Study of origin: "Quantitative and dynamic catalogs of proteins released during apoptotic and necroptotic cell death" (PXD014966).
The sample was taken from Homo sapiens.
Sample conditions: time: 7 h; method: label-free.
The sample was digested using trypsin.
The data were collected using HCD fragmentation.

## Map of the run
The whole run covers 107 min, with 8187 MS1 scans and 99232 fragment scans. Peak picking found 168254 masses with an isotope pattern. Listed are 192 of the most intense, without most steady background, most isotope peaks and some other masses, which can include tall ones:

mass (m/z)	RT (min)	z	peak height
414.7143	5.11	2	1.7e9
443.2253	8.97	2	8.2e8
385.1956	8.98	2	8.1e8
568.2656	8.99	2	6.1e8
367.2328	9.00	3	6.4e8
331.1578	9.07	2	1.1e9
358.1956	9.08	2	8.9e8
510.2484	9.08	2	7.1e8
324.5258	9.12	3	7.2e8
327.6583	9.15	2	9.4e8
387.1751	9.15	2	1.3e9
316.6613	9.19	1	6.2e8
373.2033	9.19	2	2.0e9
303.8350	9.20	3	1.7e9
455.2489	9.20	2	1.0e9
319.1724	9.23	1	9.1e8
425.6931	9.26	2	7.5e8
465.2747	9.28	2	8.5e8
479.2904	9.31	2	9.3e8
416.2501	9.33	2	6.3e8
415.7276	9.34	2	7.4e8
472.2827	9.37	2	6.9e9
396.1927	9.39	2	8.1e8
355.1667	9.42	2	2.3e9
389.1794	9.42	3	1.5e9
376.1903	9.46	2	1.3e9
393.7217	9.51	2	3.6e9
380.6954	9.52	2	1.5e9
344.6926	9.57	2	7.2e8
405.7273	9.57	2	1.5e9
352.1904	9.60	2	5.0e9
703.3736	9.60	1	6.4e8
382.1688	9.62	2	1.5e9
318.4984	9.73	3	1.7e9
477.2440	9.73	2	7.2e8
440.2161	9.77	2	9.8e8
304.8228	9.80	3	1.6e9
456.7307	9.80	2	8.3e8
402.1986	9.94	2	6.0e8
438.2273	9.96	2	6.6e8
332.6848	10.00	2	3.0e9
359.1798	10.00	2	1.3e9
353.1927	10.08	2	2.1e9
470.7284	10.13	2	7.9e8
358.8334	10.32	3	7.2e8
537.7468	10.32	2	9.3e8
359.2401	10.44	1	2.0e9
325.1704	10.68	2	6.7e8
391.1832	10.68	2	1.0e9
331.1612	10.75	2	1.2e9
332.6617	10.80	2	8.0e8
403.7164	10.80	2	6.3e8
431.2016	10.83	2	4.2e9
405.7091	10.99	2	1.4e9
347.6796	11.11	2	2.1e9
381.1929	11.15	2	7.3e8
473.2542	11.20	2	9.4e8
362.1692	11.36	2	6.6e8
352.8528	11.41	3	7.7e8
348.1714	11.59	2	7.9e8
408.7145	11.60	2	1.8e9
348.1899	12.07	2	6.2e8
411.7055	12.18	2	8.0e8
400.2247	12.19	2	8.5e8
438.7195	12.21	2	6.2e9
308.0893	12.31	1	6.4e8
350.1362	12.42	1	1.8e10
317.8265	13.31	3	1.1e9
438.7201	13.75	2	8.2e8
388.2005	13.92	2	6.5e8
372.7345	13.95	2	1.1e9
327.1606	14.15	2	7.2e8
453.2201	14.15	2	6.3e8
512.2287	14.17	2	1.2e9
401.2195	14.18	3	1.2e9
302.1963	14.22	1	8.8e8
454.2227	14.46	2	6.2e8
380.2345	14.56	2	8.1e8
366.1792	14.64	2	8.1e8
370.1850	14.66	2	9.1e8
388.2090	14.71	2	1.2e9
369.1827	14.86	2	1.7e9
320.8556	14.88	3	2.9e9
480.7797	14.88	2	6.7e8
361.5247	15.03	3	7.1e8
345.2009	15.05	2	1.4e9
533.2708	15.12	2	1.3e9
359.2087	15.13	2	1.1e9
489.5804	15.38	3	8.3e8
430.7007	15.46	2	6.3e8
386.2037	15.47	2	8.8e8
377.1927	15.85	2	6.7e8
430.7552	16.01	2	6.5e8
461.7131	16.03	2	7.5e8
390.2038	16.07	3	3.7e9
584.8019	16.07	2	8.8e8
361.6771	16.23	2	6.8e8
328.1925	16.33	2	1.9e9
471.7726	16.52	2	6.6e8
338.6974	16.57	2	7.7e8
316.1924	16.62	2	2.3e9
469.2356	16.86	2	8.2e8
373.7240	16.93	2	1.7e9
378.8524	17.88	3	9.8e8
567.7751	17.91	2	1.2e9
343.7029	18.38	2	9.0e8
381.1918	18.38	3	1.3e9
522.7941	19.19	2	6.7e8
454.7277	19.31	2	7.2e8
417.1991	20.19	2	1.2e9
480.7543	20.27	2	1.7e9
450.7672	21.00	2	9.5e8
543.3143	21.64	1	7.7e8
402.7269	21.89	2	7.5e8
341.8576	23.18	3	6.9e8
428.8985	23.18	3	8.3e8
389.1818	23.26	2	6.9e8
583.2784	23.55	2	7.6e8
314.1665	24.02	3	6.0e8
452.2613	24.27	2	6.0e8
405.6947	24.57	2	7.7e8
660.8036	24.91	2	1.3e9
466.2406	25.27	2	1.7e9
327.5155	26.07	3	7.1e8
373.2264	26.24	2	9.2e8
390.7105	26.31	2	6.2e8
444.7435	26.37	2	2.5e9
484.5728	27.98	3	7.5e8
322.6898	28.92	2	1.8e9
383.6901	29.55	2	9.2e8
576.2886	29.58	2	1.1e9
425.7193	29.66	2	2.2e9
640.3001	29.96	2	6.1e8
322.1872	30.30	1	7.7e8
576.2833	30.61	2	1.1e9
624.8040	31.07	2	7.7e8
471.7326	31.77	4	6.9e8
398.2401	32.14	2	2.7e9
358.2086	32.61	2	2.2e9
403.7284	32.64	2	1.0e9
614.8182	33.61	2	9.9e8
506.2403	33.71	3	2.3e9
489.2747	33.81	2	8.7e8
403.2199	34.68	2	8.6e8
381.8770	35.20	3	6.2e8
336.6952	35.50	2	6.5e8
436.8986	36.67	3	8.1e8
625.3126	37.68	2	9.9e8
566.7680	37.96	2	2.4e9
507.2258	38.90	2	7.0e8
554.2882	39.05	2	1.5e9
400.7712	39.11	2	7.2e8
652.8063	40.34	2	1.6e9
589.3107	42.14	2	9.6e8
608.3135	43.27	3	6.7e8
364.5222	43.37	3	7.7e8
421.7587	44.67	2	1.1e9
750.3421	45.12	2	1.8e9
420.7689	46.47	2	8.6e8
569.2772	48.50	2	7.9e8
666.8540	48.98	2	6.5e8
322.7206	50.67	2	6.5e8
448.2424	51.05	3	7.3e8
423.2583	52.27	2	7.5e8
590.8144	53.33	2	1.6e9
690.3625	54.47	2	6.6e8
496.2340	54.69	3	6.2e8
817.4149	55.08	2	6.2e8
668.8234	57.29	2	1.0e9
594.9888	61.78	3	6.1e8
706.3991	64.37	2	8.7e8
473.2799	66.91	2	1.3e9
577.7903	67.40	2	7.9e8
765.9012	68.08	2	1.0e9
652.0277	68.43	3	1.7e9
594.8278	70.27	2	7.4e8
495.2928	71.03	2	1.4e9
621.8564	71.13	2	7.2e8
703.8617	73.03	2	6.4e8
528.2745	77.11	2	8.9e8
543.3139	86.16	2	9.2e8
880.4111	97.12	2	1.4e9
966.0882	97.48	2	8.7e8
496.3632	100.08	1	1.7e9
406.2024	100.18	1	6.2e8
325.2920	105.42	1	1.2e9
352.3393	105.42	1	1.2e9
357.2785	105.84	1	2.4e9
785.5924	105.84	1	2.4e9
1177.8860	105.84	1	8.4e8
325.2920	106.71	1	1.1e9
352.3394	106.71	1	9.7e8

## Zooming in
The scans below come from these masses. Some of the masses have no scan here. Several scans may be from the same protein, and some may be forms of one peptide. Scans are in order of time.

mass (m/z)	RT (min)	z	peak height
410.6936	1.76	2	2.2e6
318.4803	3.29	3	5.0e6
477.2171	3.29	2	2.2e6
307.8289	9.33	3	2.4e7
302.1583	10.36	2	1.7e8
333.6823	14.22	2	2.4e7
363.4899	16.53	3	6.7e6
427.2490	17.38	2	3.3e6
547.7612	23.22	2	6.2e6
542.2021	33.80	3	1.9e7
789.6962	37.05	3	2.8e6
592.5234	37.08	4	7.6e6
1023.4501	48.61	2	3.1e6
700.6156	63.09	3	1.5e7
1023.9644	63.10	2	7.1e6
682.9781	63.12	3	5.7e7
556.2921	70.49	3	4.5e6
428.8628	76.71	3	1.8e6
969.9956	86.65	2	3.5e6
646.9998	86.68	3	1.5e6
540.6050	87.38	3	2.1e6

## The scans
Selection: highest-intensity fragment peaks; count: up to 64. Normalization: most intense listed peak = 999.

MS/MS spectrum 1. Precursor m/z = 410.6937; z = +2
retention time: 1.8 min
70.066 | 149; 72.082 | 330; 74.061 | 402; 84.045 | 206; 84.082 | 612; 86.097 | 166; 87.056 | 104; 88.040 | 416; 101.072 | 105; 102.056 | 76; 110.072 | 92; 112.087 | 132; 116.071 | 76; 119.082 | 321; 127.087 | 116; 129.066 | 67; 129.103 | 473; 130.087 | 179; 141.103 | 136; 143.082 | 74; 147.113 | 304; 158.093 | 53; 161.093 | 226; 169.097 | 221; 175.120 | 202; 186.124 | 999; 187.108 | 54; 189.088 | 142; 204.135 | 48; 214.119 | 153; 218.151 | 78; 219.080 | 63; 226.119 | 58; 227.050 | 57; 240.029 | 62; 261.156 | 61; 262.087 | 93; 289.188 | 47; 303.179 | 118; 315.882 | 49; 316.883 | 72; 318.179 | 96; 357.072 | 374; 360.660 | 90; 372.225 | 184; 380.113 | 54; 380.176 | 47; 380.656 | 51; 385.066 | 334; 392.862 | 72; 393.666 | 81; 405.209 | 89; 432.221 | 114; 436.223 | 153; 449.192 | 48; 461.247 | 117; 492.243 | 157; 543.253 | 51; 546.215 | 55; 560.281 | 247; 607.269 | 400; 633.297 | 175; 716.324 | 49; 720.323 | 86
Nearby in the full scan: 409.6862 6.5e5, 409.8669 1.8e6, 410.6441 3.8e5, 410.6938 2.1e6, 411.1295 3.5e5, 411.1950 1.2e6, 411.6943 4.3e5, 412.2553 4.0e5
Peak identities:
* 186.124 = a2+
* 84.082 = imm(K-NH3)
* 129.103 = y1-H2O+
* 88.040 = imm(D)
* 607.269 = y6+
* 72.082 = imm(V)
* 147.113 = y1+
* 130.087 = y1-NH3+
* 492.243 = y5+
* 214.119 = b2+
* 87.056 = a1+
* 318.179 = y3+
* 405.209 = y4+
* 261.156 = y2+
Peptide matches:
* NVDSSGNK | 99%

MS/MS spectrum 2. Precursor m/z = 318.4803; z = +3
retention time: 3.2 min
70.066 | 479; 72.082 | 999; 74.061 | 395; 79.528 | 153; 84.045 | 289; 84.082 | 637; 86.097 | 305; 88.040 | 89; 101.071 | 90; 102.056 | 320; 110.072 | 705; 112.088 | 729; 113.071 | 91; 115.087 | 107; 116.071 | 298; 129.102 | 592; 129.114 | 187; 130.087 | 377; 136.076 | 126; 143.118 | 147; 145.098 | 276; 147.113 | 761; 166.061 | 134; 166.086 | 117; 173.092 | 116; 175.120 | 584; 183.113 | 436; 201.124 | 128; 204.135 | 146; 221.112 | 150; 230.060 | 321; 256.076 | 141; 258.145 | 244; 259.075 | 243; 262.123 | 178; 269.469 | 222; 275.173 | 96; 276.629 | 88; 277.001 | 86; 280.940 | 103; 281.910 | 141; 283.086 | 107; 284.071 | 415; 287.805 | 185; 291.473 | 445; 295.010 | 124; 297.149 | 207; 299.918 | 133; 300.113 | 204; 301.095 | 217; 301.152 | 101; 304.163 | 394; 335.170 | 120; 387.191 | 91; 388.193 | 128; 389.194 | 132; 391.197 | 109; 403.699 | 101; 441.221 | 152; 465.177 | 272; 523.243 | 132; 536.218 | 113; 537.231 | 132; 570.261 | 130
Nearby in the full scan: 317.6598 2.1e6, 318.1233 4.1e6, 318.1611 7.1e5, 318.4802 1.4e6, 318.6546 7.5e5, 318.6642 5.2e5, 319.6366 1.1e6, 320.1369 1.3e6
Peak identities:
* 72.082 = imm(V)
* 112.088 = imm(R-NH3)
* 110.072 = imm(H)
* 175.120 = y1+
* 304.163 = y2+
* 102.056 = imm(E)
* 84.045 = imm(E-H2O)
* 269.469 = y6+++
* 297.149 = parent-CH4SO+++
* 129.114 = imm(R)
* 441.221 = y3+
* 221.112 = y3++
* 570.261 = y4+
* 335.170 = y5++
* 403.699 = y6++
* 276.629 = y4-H2O++
Peptide matches:
* M[+15.9949]HVEHER | 99%

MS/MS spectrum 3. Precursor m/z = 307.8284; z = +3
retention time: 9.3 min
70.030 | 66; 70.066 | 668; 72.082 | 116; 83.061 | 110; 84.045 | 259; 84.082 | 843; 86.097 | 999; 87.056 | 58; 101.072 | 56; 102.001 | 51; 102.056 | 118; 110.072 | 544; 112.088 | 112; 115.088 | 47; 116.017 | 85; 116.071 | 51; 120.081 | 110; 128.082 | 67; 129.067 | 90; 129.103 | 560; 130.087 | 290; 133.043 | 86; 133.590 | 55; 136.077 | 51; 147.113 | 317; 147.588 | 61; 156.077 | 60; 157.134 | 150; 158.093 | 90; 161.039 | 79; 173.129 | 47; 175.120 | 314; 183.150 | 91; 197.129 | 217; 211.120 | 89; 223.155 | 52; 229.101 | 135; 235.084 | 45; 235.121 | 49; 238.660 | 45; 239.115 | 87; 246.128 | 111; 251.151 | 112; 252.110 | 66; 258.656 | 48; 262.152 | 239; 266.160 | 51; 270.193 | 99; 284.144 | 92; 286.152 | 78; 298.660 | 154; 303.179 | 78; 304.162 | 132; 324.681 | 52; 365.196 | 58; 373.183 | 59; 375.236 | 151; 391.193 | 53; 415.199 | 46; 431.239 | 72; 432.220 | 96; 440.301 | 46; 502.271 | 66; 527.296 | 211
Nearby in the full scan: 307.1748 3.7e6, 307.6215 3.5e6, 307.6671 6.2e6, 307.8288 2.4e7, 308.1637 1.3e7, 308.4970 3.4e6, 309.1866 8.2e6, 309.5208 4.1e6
Peak identities:
* 86.097 = imm(L/I)
* 84.082 = imm(K-NH3)
* 129.103 = y1-H2O+
* 110.072 = imm(H)
* 147.113 = y1+
* 130.087 = y1-NH3+
* 246.128 = a2+
* 133.043 = a1+
* 87.056 = imm(N)
* 365.196 = internal INH
* 324.681 = y5++
* 266.160 = y2-H2O+
Peptide matches:
* C[+57.0215]INHLHK | 80%

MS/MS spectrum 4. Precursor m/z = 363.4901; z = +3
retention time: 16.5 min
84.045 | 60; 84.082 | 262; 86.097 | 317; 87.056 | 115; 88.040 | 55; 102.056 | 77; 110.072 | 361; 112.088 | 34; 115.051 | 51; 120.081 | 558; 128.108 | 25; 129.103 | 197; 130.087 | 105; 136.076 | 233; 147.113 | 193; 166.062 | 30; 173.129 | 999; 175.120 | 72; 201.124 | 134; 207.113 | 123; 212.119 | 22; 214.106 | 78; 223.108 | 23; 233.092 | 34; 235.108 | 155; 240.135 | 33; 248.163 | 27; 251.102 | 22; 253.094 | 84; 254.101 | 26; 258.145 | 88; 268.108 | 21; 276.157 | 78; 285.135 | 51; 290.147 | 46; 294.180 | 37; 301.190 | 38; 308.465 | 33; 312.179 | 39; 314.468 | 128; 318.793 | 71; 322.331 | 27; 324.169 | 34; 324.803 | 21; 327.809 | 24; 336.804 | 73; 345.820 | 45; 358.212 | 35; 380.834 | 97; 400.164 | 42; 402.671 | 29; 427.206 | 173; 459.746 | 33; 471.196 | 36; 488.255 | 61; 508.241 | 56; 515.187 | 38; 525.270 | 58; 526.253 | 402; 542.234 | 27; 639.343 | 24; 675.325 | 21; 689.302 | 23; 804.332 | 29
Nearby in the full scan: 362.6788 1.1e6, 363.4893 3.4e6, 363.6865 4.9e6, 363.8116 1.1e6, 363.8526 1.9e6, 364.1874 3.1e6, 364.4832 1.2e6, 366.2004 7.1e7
Peak identities:
* 120.081 = imm(F)
* 110.072 = imm(H)
* 427.206 = y3+
* 314.468 = y7+++
* 214.106 = y3++
* 88.040 = imm(D)
* 285.135 = b2+
* 290.147 = y2+
* 400.164 = b3+
* 515.187 = internal HDFD
* 471.196 = y7++
* 112.088 = imm(R-NH3)
* 804.332 = y6+
* 402.671 = y6++
* 542.234 = y4+
* 689.302 = y5+
Peptide matches:
* FHDFDHRD | 90%

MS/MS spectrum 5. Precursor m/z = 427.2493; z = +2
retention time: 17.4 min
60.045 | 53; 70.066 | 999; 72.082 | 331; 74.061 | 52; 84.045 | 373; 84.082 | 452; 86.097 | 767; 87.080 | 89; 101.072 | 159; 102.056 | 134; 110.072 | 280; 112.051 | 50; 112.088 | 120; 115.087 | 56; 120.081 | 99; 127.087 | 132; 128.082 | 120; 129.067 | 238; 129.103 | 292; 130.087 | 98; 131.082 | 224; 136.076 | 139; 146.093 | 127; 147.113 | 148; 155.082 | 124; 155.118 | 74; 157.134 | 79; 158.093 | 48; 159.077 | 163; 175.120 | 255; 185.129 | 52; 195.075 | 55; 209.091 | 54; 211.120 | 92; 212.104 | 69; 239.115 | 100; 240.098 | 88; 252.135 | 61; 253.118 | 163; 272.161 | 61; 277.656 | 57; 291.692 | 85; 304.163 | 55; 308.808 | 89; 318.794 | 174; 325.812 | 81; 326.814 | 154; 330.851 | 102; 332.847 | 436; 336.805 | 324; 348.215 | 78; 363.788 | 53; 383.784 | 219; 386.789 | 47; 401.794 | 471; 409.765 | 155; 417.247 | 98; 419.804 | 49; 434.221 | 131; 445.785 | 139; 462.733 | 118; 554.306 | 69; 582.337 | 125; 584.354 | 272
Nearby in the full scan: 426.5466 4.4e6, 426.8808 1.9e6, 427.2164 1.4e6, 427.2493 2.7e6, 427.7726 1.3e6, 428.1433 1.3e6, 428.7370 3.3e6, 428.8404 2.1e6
Peak identities: none made
Peptide matches: unassigned

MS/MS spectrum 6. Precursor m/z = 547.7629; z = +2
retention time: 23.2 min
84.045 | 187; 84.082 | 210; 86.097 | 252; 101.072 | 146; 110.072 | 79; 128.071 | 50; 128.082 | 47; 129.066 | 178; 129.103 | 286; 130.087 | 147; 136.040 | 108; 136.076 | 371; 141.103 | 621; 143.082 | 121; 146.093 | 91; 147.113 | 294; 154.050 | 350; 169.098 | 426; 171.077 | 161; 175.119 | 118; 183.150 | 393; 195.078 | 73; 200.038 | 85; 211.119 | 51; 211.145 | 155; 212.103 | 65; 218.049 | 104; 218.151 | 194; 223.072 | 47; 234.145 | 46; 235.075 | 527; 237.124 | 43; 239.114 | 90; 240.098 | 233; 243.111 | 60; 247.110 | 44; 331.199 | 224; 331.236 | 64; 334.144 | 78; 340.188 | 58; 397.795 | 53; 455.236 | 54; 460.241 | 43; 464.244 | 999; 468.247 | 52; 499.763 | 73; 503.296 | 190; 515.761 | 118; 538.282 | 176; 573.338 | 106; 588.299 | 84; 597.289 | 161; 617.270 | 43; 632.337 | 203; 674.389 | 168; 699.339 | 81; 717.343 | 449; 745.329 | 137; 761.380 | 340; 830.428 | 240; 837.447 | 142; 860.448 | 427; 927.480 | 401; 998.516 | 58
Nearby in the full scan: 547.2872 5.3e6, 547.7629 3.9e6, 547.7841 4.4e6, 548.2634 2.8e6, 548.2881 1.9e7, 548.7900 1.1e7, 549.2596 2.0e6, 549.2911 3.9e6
Peak identities:
* 235.075 = b2+
* 860.448 = y8+
* 761.380 = y7+
* 86.097 = imm(L/I)
* 632.337 = y6+
* 503.296 = y5+
* 84.045 = imm(E-H2O)
* 171.077 = b2-CH4SO+
* 175.119 = y1+
* 515.761 = parent-CH4SO++
* 334.144 = b3+
Peptide matches:
* SM[+15.9949]VEEGTGLR | 99%

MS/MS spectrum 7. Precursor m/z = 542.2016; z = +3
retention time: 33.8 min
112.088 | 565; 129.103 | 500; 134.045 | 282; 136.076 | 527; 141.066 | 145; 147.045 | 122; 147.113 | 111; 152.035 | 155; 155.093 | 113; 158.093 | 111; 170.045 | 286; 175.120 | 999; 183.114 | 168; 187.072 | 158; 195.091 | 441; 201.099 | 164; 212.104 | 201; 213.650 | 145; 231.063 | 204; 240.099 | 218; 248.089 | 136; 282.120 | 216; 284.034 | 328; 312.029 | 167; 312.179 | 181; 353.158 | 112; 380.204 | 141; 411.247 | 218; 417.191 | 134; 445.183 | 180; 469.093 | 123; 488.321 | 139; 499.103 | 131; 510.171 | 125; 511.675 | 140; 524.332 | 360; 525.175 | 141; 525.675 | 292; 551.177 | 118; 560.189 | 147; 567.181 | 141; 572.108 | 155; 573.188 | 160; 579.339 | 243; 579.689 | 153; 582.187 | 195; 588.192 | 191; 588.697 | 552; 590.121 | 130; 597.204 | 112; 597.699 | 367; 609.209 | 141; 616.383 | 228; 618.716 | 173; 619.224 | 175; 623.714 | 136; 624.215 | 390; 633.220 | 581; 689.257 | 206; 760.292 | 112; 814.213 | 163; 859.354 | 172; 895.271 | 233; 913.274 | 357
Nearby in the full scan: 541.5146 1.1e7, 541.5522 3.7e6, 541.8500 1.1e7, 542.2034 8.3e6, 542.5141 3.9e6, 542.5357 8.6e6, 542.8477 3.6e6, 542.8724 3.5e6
Peak identities: none made
Peptide matches: no peptide assigned

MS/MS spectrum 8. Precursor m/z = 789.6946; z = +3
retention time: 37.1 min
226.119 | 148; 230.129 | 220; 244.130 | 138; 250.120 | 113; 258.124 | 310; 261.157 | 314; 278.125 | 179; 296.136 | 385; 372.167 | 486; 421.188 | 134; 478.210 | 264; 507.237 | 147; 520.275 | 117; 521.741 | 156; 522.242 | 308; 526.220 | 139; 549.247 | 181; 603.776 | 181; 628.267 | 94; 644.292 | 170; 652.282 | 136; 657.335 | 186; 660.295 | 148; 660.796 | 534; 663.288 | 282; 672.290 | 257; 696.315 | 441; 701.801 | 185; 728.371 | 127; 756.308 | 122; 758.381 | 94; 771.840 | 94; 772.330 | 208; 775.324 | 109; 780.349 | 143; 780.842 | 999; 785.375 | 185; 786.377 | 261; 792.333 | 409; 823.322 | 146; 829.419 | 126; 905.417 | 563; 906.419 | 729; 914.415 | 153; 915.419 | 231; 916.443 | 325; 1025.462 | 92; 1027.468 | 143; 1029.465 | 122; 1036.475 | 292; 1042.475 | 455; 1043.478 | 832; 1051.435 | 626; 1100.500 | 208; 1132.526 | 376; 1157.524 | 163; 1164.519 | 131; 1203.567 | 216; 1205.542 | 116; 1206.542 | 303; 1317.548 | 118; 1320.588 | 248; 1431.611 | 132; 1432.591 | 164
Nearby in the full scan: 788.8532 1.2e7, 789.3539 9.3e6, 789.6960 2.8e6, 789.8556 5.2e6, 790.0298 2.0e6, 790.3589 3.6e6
Peak identities:
* 1051.435 = b10+
* 296.136 = b3+
* 1132.526 = y11+
* 916.443 = y9+
* 1036.475 = y20++
* 1203.567 = y12+
* 657.335 = y6+
* 278.125 = b3-H2O+
* 914.415 = y18-H2O++
* 823.322 = b8+
* 526.220 = b10++
* 1164.519 = b11+
* 728.371 = y7+
* 829.419 = y8+
* 520.275 = y5+
Peptide matches:
* SAHPEEGDLDLASESTAHAQSSK | 90%

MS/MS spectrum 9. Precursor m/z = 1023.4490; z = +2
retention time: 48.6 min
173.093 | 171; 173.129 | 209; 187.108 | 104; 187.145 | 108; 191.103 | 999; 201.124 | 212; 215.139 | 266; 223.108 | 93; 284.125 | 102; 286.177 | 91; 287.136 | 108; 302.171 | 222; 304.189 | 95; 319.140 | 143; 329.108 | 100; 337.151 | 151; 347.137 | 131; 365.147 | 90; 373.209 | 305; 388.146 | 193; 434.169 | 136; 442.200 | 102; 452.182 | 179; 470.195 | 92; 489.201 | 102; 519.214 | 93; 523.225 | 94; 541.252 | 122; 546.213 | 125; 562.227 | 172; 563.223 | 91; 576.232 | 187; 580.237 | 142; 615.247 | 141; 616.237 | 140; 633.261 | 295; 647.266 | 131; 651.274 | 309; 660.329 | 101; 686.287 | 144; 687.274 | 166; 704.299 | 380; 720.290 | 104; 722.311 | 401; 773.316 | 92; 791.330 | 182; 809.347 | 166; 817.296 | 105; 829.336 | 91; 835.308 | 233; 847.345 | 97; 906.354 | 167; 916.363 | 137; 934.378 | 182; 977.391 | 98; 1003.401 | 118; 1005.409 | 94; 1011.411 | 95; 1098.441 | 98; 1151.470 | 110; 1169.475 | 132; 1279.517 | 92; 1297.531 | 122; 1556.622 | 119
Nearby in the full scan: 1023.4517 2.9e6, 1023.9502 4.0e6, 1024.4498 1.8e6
Peak identities:
* 191.103 = y2+
* 722.311 = b8+
* 704.299 = b8-H2O+
* 651.274 = b7+
* 373.209 = y4-H2O+
* 633.261 = b7-H2O+
* 215.139 = internal LT
* 302.171 = internal SLT
* 201.124 = internal SL
* 173.129 = internal SL-CO
* 388.146 = internal QGSD
* 791.330 = b9-H2O+
* 452.182 = b5+
* 562.227 = b6-H2O+
* 173.093 = y2-H2O+
* 809.347 = b9+
* 337.151 = a4+
* 580.237 = b6+
* 434.169 = b5-H2O+
* 1169.475 = b13+
* 347.137 = b4-H2O+
* 1297.531 = b14+
* 1556.622 = b17+
* 1151.470 = b13-H2O+
* 287.136 = internal SQA
* 187.145 = internal LT-CO
* 187.108 = internal VS
* 1098.441 = b12+
* 1011.411 = b11+
* 304.189 = y3+
* 1279.517 = b14-H2O+
* 286.177 = y3-H2O+
* 365.147 = b4+
Peptide matches:
* GGSYSQAASSN[+0.9840]SAQGSDVSLTA | 98%

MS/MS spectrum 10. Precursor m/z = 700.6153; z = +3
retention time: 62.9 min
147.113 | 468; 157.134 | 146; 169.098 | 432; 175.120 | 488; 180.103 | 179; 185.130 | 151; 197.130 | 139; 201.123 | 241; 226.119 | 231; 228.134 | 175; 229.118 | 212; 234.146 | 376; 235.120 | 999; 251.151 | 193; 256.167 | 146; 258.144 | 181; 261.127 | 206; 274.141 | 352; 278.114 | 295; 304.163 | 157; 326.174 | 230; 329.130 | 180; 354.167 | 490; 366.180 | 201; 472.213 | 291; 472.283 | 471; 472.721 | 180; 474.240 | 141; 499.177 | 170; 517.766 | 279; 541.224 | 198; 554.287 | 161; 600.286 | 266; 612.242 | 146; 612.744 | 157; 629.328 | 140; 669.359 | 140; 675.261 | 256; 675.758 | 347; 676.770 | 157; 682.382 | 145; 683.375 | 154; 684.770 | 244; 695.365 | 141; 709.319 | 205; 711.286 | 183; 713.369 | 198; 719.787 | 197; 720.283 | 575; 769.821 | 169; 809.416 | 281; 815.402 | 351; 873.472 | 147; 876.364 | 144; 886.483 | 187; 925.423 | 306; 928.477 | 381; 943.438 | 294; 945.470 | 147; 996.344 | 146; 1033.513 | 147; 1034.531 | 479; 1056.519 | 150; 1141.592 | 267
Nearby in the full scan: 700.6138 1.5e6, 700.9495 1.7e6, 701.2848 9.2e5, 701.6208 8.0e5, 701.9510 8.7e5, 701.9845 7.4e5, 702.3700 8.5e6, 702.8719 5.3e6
Peak identities: none made
Peptide matches: no reliable match

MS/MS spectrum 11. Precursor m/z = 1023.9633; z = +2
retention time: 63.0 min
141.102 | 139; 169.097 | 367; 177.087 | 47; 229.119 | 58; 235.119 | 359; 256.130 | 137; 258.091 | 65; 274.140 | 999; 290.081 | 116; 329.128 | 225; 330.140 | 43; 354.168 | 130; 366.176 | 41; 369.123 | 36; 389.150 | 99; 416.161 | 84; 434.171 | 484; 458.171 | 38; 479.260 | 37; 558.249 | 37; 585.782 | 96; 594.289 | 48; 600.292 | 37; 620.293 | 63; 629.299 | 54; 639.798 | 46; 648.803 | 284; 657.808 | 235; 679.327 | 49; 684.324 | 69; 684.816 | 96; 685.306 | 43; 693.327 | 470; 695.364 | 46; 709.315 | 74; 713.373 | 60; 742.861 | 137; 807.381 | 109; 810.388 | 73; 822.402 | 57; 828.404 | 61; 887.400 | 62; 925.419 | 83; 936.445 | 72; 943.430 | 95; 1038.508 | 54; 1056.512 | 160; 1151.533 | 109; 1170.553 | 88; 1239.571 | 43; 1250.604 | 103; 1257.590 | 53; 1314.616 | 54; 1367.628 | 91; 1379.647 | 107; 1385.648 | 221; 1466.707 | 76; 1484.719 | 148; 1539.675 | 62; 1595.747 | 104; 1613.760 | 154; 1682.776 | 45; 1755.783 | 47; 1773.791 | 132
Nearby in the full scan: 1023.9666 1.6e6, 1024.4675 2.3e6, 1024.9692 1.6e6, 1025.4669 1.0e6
Peak identities:
* 274.140 = y3+
* 434.171 = y4+
* 693.327 = b13++
* 169.097 = internal PA
* 235.119 = b2+
* 648.803 = b12-H2O++
* 657.808 = b12++
* 329.128 = internal C[+57.0215]PA
* 1385.648 = b13+
* 1056.512 = b9+
* 1613.760 = b15+
* 1484.719 = b14+
* 141.102 = internal PA-CO
* 742.861 = b14++
* 256.130 = y3-H2O+
* 1773.791 = b16+
* 354.168 = b3-H2O+
* 290.081 = internal EC[+57.0215]
* 807.381 = b15++
* 1595.747 = b15-H2O+
* 389.150 = internal VEC[+57.0215]
* 585.782 = b10++
* 684.816 = b13-NH3++
* 943.430 = b8+
* 1367.628 = b13-H2O+
* 1170.553 = b10+
* 416.161 = y4-H2O+
* 925.419 = b8-H2O+
* 1466.707 = b14-H2O+
* 810.388 = b7-H2O+
* 684.324 = b13-H2O++
* 258.091 = internal C[+57.0215]P
* 620.293 = b11-H2O++
* 887.400 = b16++
* 828.404 = b7+
* 713.373 = b6+
* 229.119 = internal DI
* 629.299 = b11++
* 1314.616 = b12+
* 1038.508 = b9-H2O+
* 1257.590 = b11+
* 1755.783 = b16-H2O+
* 177.087 = y2+
* 695.364 = b6-H2O+
* 330.140 = internal NSGA
* 1239.571 = b11-H2O+
* 366.176 = internal HDI
* 458.171 = internal EC[+57.0215]PA
* 600.292 = b5+
* 479.260 = internal HDII
Peptide matches:
* HPHDIIDDINSGAVEC[+57.0215]PAS | 99%

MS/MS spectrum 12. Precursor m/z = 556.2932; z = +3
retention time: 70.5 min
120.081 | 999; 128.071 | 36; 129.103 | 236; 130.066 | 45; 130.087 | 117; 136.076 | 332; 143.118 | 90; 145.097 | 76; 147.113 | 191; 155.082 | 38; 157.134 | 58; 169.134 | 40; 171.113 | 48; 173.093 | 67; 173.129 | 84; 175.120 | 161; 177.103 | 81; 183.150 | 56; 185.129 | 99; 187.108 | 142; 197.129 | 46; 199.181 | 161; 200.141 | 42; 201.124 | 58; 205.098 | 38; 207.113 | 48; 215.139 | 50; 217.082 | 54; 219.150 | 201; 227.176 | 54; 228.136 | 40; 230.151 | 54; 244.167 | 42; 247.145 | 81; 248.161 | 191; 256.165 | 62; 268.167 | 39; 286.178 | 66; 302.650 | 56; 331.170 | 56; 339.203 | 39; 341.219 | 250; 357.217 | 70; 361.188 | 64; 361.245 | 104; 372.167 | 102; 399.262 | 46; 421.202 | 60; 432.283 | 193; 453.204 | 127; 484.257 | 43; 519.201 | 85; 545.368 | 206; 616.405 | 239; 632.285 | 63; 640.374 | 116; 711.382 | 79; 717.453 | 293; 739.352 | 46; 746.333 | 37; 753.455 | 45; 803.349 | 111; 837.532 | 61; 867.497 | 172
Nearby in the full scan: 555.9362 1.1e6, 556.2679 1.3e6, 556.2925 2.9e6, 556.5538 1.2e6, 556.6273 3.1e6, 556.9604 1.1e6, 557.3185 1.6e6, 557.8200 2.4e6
Peak identities:
* 120.081 = imm(F)
* 136.076 = imm(Y)
* 717.453 = y7+
* 616.405 = y6+
* 129.103 = y1-H2O+
* 545.368 = y5+
* 432.283 = y4+
* 147.113 = y1+
* 248.161 = y2+
* 130.087 = y1-NH3+
* 803.349 = b7+
* 361.245 = y3+
* 372.167 = b3+
* 185.129 = internal AL
* 519.201 = b4+
* 177.103 = internal GF-CO
* 145.097 = internal TA-CO
* 357.217 = internal TALA
* 173.093 = internal TA
* 286.178 = internal TAL
* 632.285 = b5+
* 256.165 = internal ALA
* 157.134 = internal AL-CO
* 230.151 = y2-H2O+
* 215.139 = internal LT
* 207.113 = a2+
* 197.129 = internal LT-H2O
* 399.262 = internal LALT
* 739.352 = b7-CH4SO+
* 200.141 = internal IN-CO
* 228.136 = internal IN
* 268.167 = internal TAL-H2O
* 155.082 = internal TA-H2O
* 205.098 = internal GF
* 746.333 = b6+
Peptide matches:
* YAHM[+15.9949]INGFTALALTK | 99%

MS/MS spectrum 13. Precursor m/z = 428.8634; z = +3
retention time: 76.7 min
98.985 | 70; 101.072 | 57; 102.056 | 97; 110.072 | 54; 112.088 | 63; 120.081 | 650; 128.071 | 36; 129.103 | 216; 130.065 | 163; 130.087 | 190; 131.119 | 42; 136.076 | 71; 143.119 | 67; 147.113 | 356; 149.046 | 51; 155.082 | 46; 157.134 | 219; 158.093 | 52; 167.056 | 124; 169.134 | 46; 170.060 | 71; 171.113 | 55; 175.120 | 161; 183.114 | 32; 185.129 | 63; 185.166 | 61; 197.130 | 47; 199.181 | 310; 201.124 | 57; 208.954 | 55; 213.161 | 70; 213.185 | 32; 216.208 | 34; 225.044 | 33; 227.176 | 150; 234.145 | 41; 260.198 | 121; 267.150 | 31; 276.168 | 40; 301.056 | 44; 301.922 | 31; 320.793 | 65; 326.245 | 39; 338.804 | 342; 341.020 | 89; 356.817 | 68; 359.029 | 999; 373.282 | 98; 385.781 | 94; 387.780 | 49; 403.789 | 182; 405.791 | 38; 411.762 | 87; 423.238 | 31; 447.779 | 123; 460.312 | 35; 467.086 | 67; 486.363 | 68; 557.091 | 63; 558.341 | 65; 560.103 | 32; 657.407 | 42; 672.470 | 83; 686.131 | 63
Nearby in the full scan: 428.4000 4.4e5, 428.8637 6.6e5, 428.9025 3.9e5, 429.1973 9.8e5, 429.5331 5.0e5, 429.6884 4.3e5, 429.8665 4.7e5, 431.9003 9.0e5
Peak identities:
* 147.113 = y1+
* 129.103 = y1-H2O+
* 130.087 = y1-NH3+
* 260.198 = y2+
* 373.282 = y3+
* 102.056 = imm(E)
* 486.363 = y4+
* 557.091 = b4+
* 686.131 = b5+
Peptide matches:
* IC[+57.0215]DDELILIK and an iron(III) ion in place of three protons (+52.911 Da), position not fixed by the fragments | 40%

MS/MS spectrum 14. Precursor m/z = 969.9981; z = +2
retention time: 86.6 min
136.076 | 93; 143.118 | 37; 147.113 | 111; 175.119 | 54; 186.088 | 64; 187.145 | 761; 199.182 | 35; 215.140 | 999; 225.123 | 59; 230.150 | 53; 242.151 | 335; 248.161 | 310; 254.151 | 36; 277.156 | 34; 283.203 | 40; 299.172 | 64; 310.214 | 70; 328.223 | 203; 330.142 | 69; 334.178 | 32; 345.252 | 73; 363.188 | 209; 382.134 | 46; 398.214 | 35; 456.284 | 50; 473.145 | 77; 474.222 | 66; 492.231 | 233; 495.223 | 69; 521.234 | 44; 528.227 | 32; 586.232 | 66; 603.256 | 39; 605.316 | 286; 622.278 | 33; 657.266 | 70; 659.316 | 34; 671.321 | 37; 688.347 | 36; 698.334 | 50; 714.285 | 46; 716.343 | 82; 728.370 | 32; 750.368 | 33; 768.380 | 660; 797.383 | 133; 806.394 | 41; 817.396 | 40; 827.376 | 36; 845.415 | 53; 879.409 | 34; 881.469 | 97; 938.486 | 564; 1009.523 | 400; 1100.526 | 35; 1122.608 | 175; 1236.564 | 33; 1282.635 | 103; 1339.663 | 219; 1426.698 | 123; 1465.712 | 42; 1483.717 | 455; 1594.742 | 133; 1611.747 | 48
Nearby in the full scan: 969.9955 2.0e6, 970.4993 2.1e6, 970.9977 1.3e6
Peak identities:
* 215.140 = b2+
* 187.145 = a2+
* 768.380 = y6+
* 938.486 = y8+
* 1483.717 = y14+
* 1009.523 = y9+
* 242.151 = internal LQ
* 248.161 = y2+
* 605.316 = y5+
* 492.231 = y4+
* 1339.663 = y12+
* 363.188 = y3+
* 328.223 = b3+
* 1122.608 = y10+
* 1594.742 = y15-NH3+
* 797.383 = y15-H2O++
* 1426.698 = y13+
* 147.113 = y1+
* 1282.635 = y11+
* 881.469 = y7+
* 136.076 = imm(Y)
* 310.214 = b3-H2O+
* 330.142 = internal QGSG
* 474.222 = y4-H2O+
* 299.172 = internal LQG
* 186.088 = internal QG
* 230.150 = y2-H2O+
* 456.284 = b4+
* 1465.712 = y14-H2O+
* 806.394 = y15++
* 817.396 = b8+
* 277.156 = internal IY
* 750.368 = y6-H2O+
* 334.178 = internal GIY
Peptide matches:
* TLLQGSGC[+57.0215]LAGIYLEDTK | 99%

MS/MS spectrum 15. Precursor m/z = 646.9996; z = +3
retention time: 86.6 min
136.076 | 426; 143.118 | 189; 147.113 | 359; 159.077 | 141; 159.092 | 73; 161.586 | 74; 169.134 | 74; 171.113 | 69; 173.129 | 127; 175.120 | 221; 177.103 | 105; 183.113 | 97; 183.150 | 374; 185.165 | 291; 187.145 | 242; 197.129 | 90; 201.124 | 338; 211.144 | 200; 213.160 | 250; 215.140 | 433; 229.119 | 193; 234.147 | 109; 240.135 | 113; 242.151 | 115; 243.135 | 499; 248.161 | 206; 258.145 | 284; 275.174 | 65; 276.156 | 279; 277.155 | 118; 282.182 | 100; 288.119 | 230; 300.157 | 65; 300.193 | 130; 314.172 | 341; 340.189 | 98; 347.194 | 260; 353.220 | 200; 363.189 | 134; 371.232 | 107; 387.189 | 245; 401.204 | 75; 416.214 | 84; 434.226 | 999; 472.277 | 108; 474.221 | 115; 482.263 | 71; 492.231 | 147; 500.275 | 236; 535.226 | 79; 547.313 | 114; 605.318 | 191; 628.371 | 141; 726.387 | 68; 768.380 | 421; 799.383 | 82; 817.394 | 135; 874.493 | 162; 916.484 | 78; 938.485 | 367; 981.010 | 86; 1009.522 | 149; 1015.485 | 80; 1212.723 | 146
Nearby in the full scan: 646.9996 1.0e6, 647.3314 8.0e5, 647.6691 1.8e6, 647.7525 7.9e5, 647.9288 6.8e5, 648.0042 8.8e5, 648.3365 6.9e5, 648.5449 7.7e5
Same neutral mass as scan 14, in a different charge state and at about the same time. Recurring here: scan 14's y1+, y2+, y3+, y4+, y5+, y6+, y8+ and y9+.
Peak identities:
* 215.140 = b2+
* 136.076 = imm(Y)
* 768.380 = y6+
* 938.485 = y8+
* 147.113 = y1+
* 187.145 = a2+
* 248.161 = y2+
* 605.318 = y5+
* 1009.522 = y9+
* 492.231 = y4+
* 817.394 = b8+
* 363.189 = y3+
* 242.151 = internal LAG
* 474.221 = y4-H2O+
* 197.129 = b2-H2O+
* 799.383 = b8-H2O+
Peptide matches:
* TLLQGSGC[+57.0215]LAGIYLEDTK | 99%

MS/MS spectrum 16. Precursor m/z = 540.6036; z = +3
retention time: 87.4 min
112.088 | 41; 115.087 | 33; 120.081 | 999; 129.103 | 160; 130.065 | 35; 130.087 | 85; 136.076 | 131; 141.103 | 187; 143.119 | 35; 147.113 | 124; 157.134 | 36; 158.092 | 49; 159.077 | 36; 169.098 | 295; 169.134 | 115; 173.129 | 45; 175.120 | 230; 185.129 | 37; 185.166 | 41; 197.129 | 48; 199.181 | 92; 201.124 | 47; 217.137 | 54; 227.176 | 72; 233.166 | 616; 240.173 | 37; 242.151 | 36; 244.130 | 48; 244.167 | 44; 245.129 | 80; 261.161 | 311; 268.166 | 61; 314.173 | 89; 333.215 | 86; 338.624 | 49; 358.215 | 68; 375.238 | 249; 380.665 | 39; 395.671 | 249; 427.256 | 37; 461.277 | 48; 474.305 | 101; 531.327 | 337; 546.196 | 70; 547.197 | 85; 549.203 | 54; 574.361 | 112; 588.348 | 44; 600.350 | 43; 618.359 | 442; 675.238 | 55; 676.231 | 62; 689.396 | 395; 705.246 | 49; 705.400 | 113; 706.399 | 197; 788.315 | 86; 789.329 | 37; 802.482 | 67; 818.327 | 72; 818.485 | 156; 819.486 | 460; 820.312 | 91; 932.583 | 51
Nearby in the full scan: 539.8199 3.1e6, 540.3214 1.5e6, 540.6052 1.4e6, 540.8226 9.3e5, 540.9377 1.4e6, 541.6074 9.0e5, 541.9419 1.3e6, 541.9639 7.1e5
Peak identities:
* 618.359 = y6+
* 689.396 = y7+
* 531.327 = y5+
* 169.098 = b2+
* 375.238 = y3+
* 175.120 = y1+
* 141.103 = a2+
* 474.305 = y4+
* 818.327 = b8+
* 802.482 = y8+
* 268.166 = b3+
* 705.246 = b7+
* 158.092 = y1-NH3+
* 244.130 = internal SGV
* 600.350 = y6-H2O+
* 112.088 = imm(R-NH3)
* 240.173 = a3+
Peptide matches:
* APVPASELLASGVLSR + an iron(III) ion in place of three protons (+52.911 Da) (site open) | 90%

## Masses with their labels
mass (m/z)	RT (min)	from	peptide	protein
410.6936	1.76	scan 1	NVDSSGNK	SAFB
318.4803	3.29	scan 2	M[+15.9949]HVEHER	SAFB
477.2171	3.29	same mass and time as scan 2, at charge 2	M[+15.9949]HVEHER	SAFB
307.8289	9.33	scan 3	C[+57.0215]INHLHK (uncertain)	SAFB, if the peptide is right
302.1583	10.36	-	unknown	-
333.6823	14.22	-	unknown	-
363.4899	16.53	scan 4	FHDFDHRD	SAFB (or a close relative)
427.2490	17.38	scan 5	unknown	-
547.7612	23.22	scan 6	SM[+15.9949]VEEGTGLR	PLEC
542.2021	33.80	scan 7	unknown	-
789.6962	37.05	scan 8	SAHPEEGDLDLASESTAHAQSSK	SAFB (or a close relative)
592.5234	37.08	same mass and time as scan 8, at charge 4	SAHPEEGDLDLASESTAHAQSSK	SAFB (or a close relative)
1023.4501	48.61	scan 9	GGSYSQAASSN[+0.9840]SAQGSDVSLTA	HLA-H
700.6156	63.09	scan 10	unknown	-
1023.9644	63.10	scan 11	HPHDIIDDINSGAVEC[+57.0215]PAS	RPL12
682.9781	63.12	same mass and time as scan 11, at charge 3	HPHDIIDDINSGAVEC[+57.0215]PAS	RPL12
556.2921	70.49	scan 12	YAHM[+15.9949]INGFTALALTK	ADSS2
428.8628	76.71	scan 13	IC[+57.0215]DDELILIK plus an iron(III) ion in place of three protons (+52.911 Da), site not determined (only a guess)	TCP1, if the peptide is right
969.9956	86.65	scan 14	TLLQGSGC[+57.0215]LAGIYLEDTK	PLEC
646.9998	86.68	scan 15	TLLQGSGC[+57.0215]LAGIYLEDTK	PLEC
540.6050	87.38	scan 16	APVPASELLASGVLSR plus an iron(III) ion in place of three protons (+52.911 Da), site not determined	PLEC

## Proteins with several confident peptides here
- Scans 1, 2, 4 and 8: 4 peptides of Scaffold attachment factor B1 (SAFB, Q15424). These scans cover residues 47-54, 263-285, 674-680 and 746-753 of its 915 residues. 2 of the peptides could also come from a close relative. Scan 3 may belong here too.
- Scans 6, 14, 15 and 16: 3 peptides of Plectin (PLEC, Q15149). These scans cover residues 3447-3462, 3486-3503 and 4590-4599 of its 4684 residues.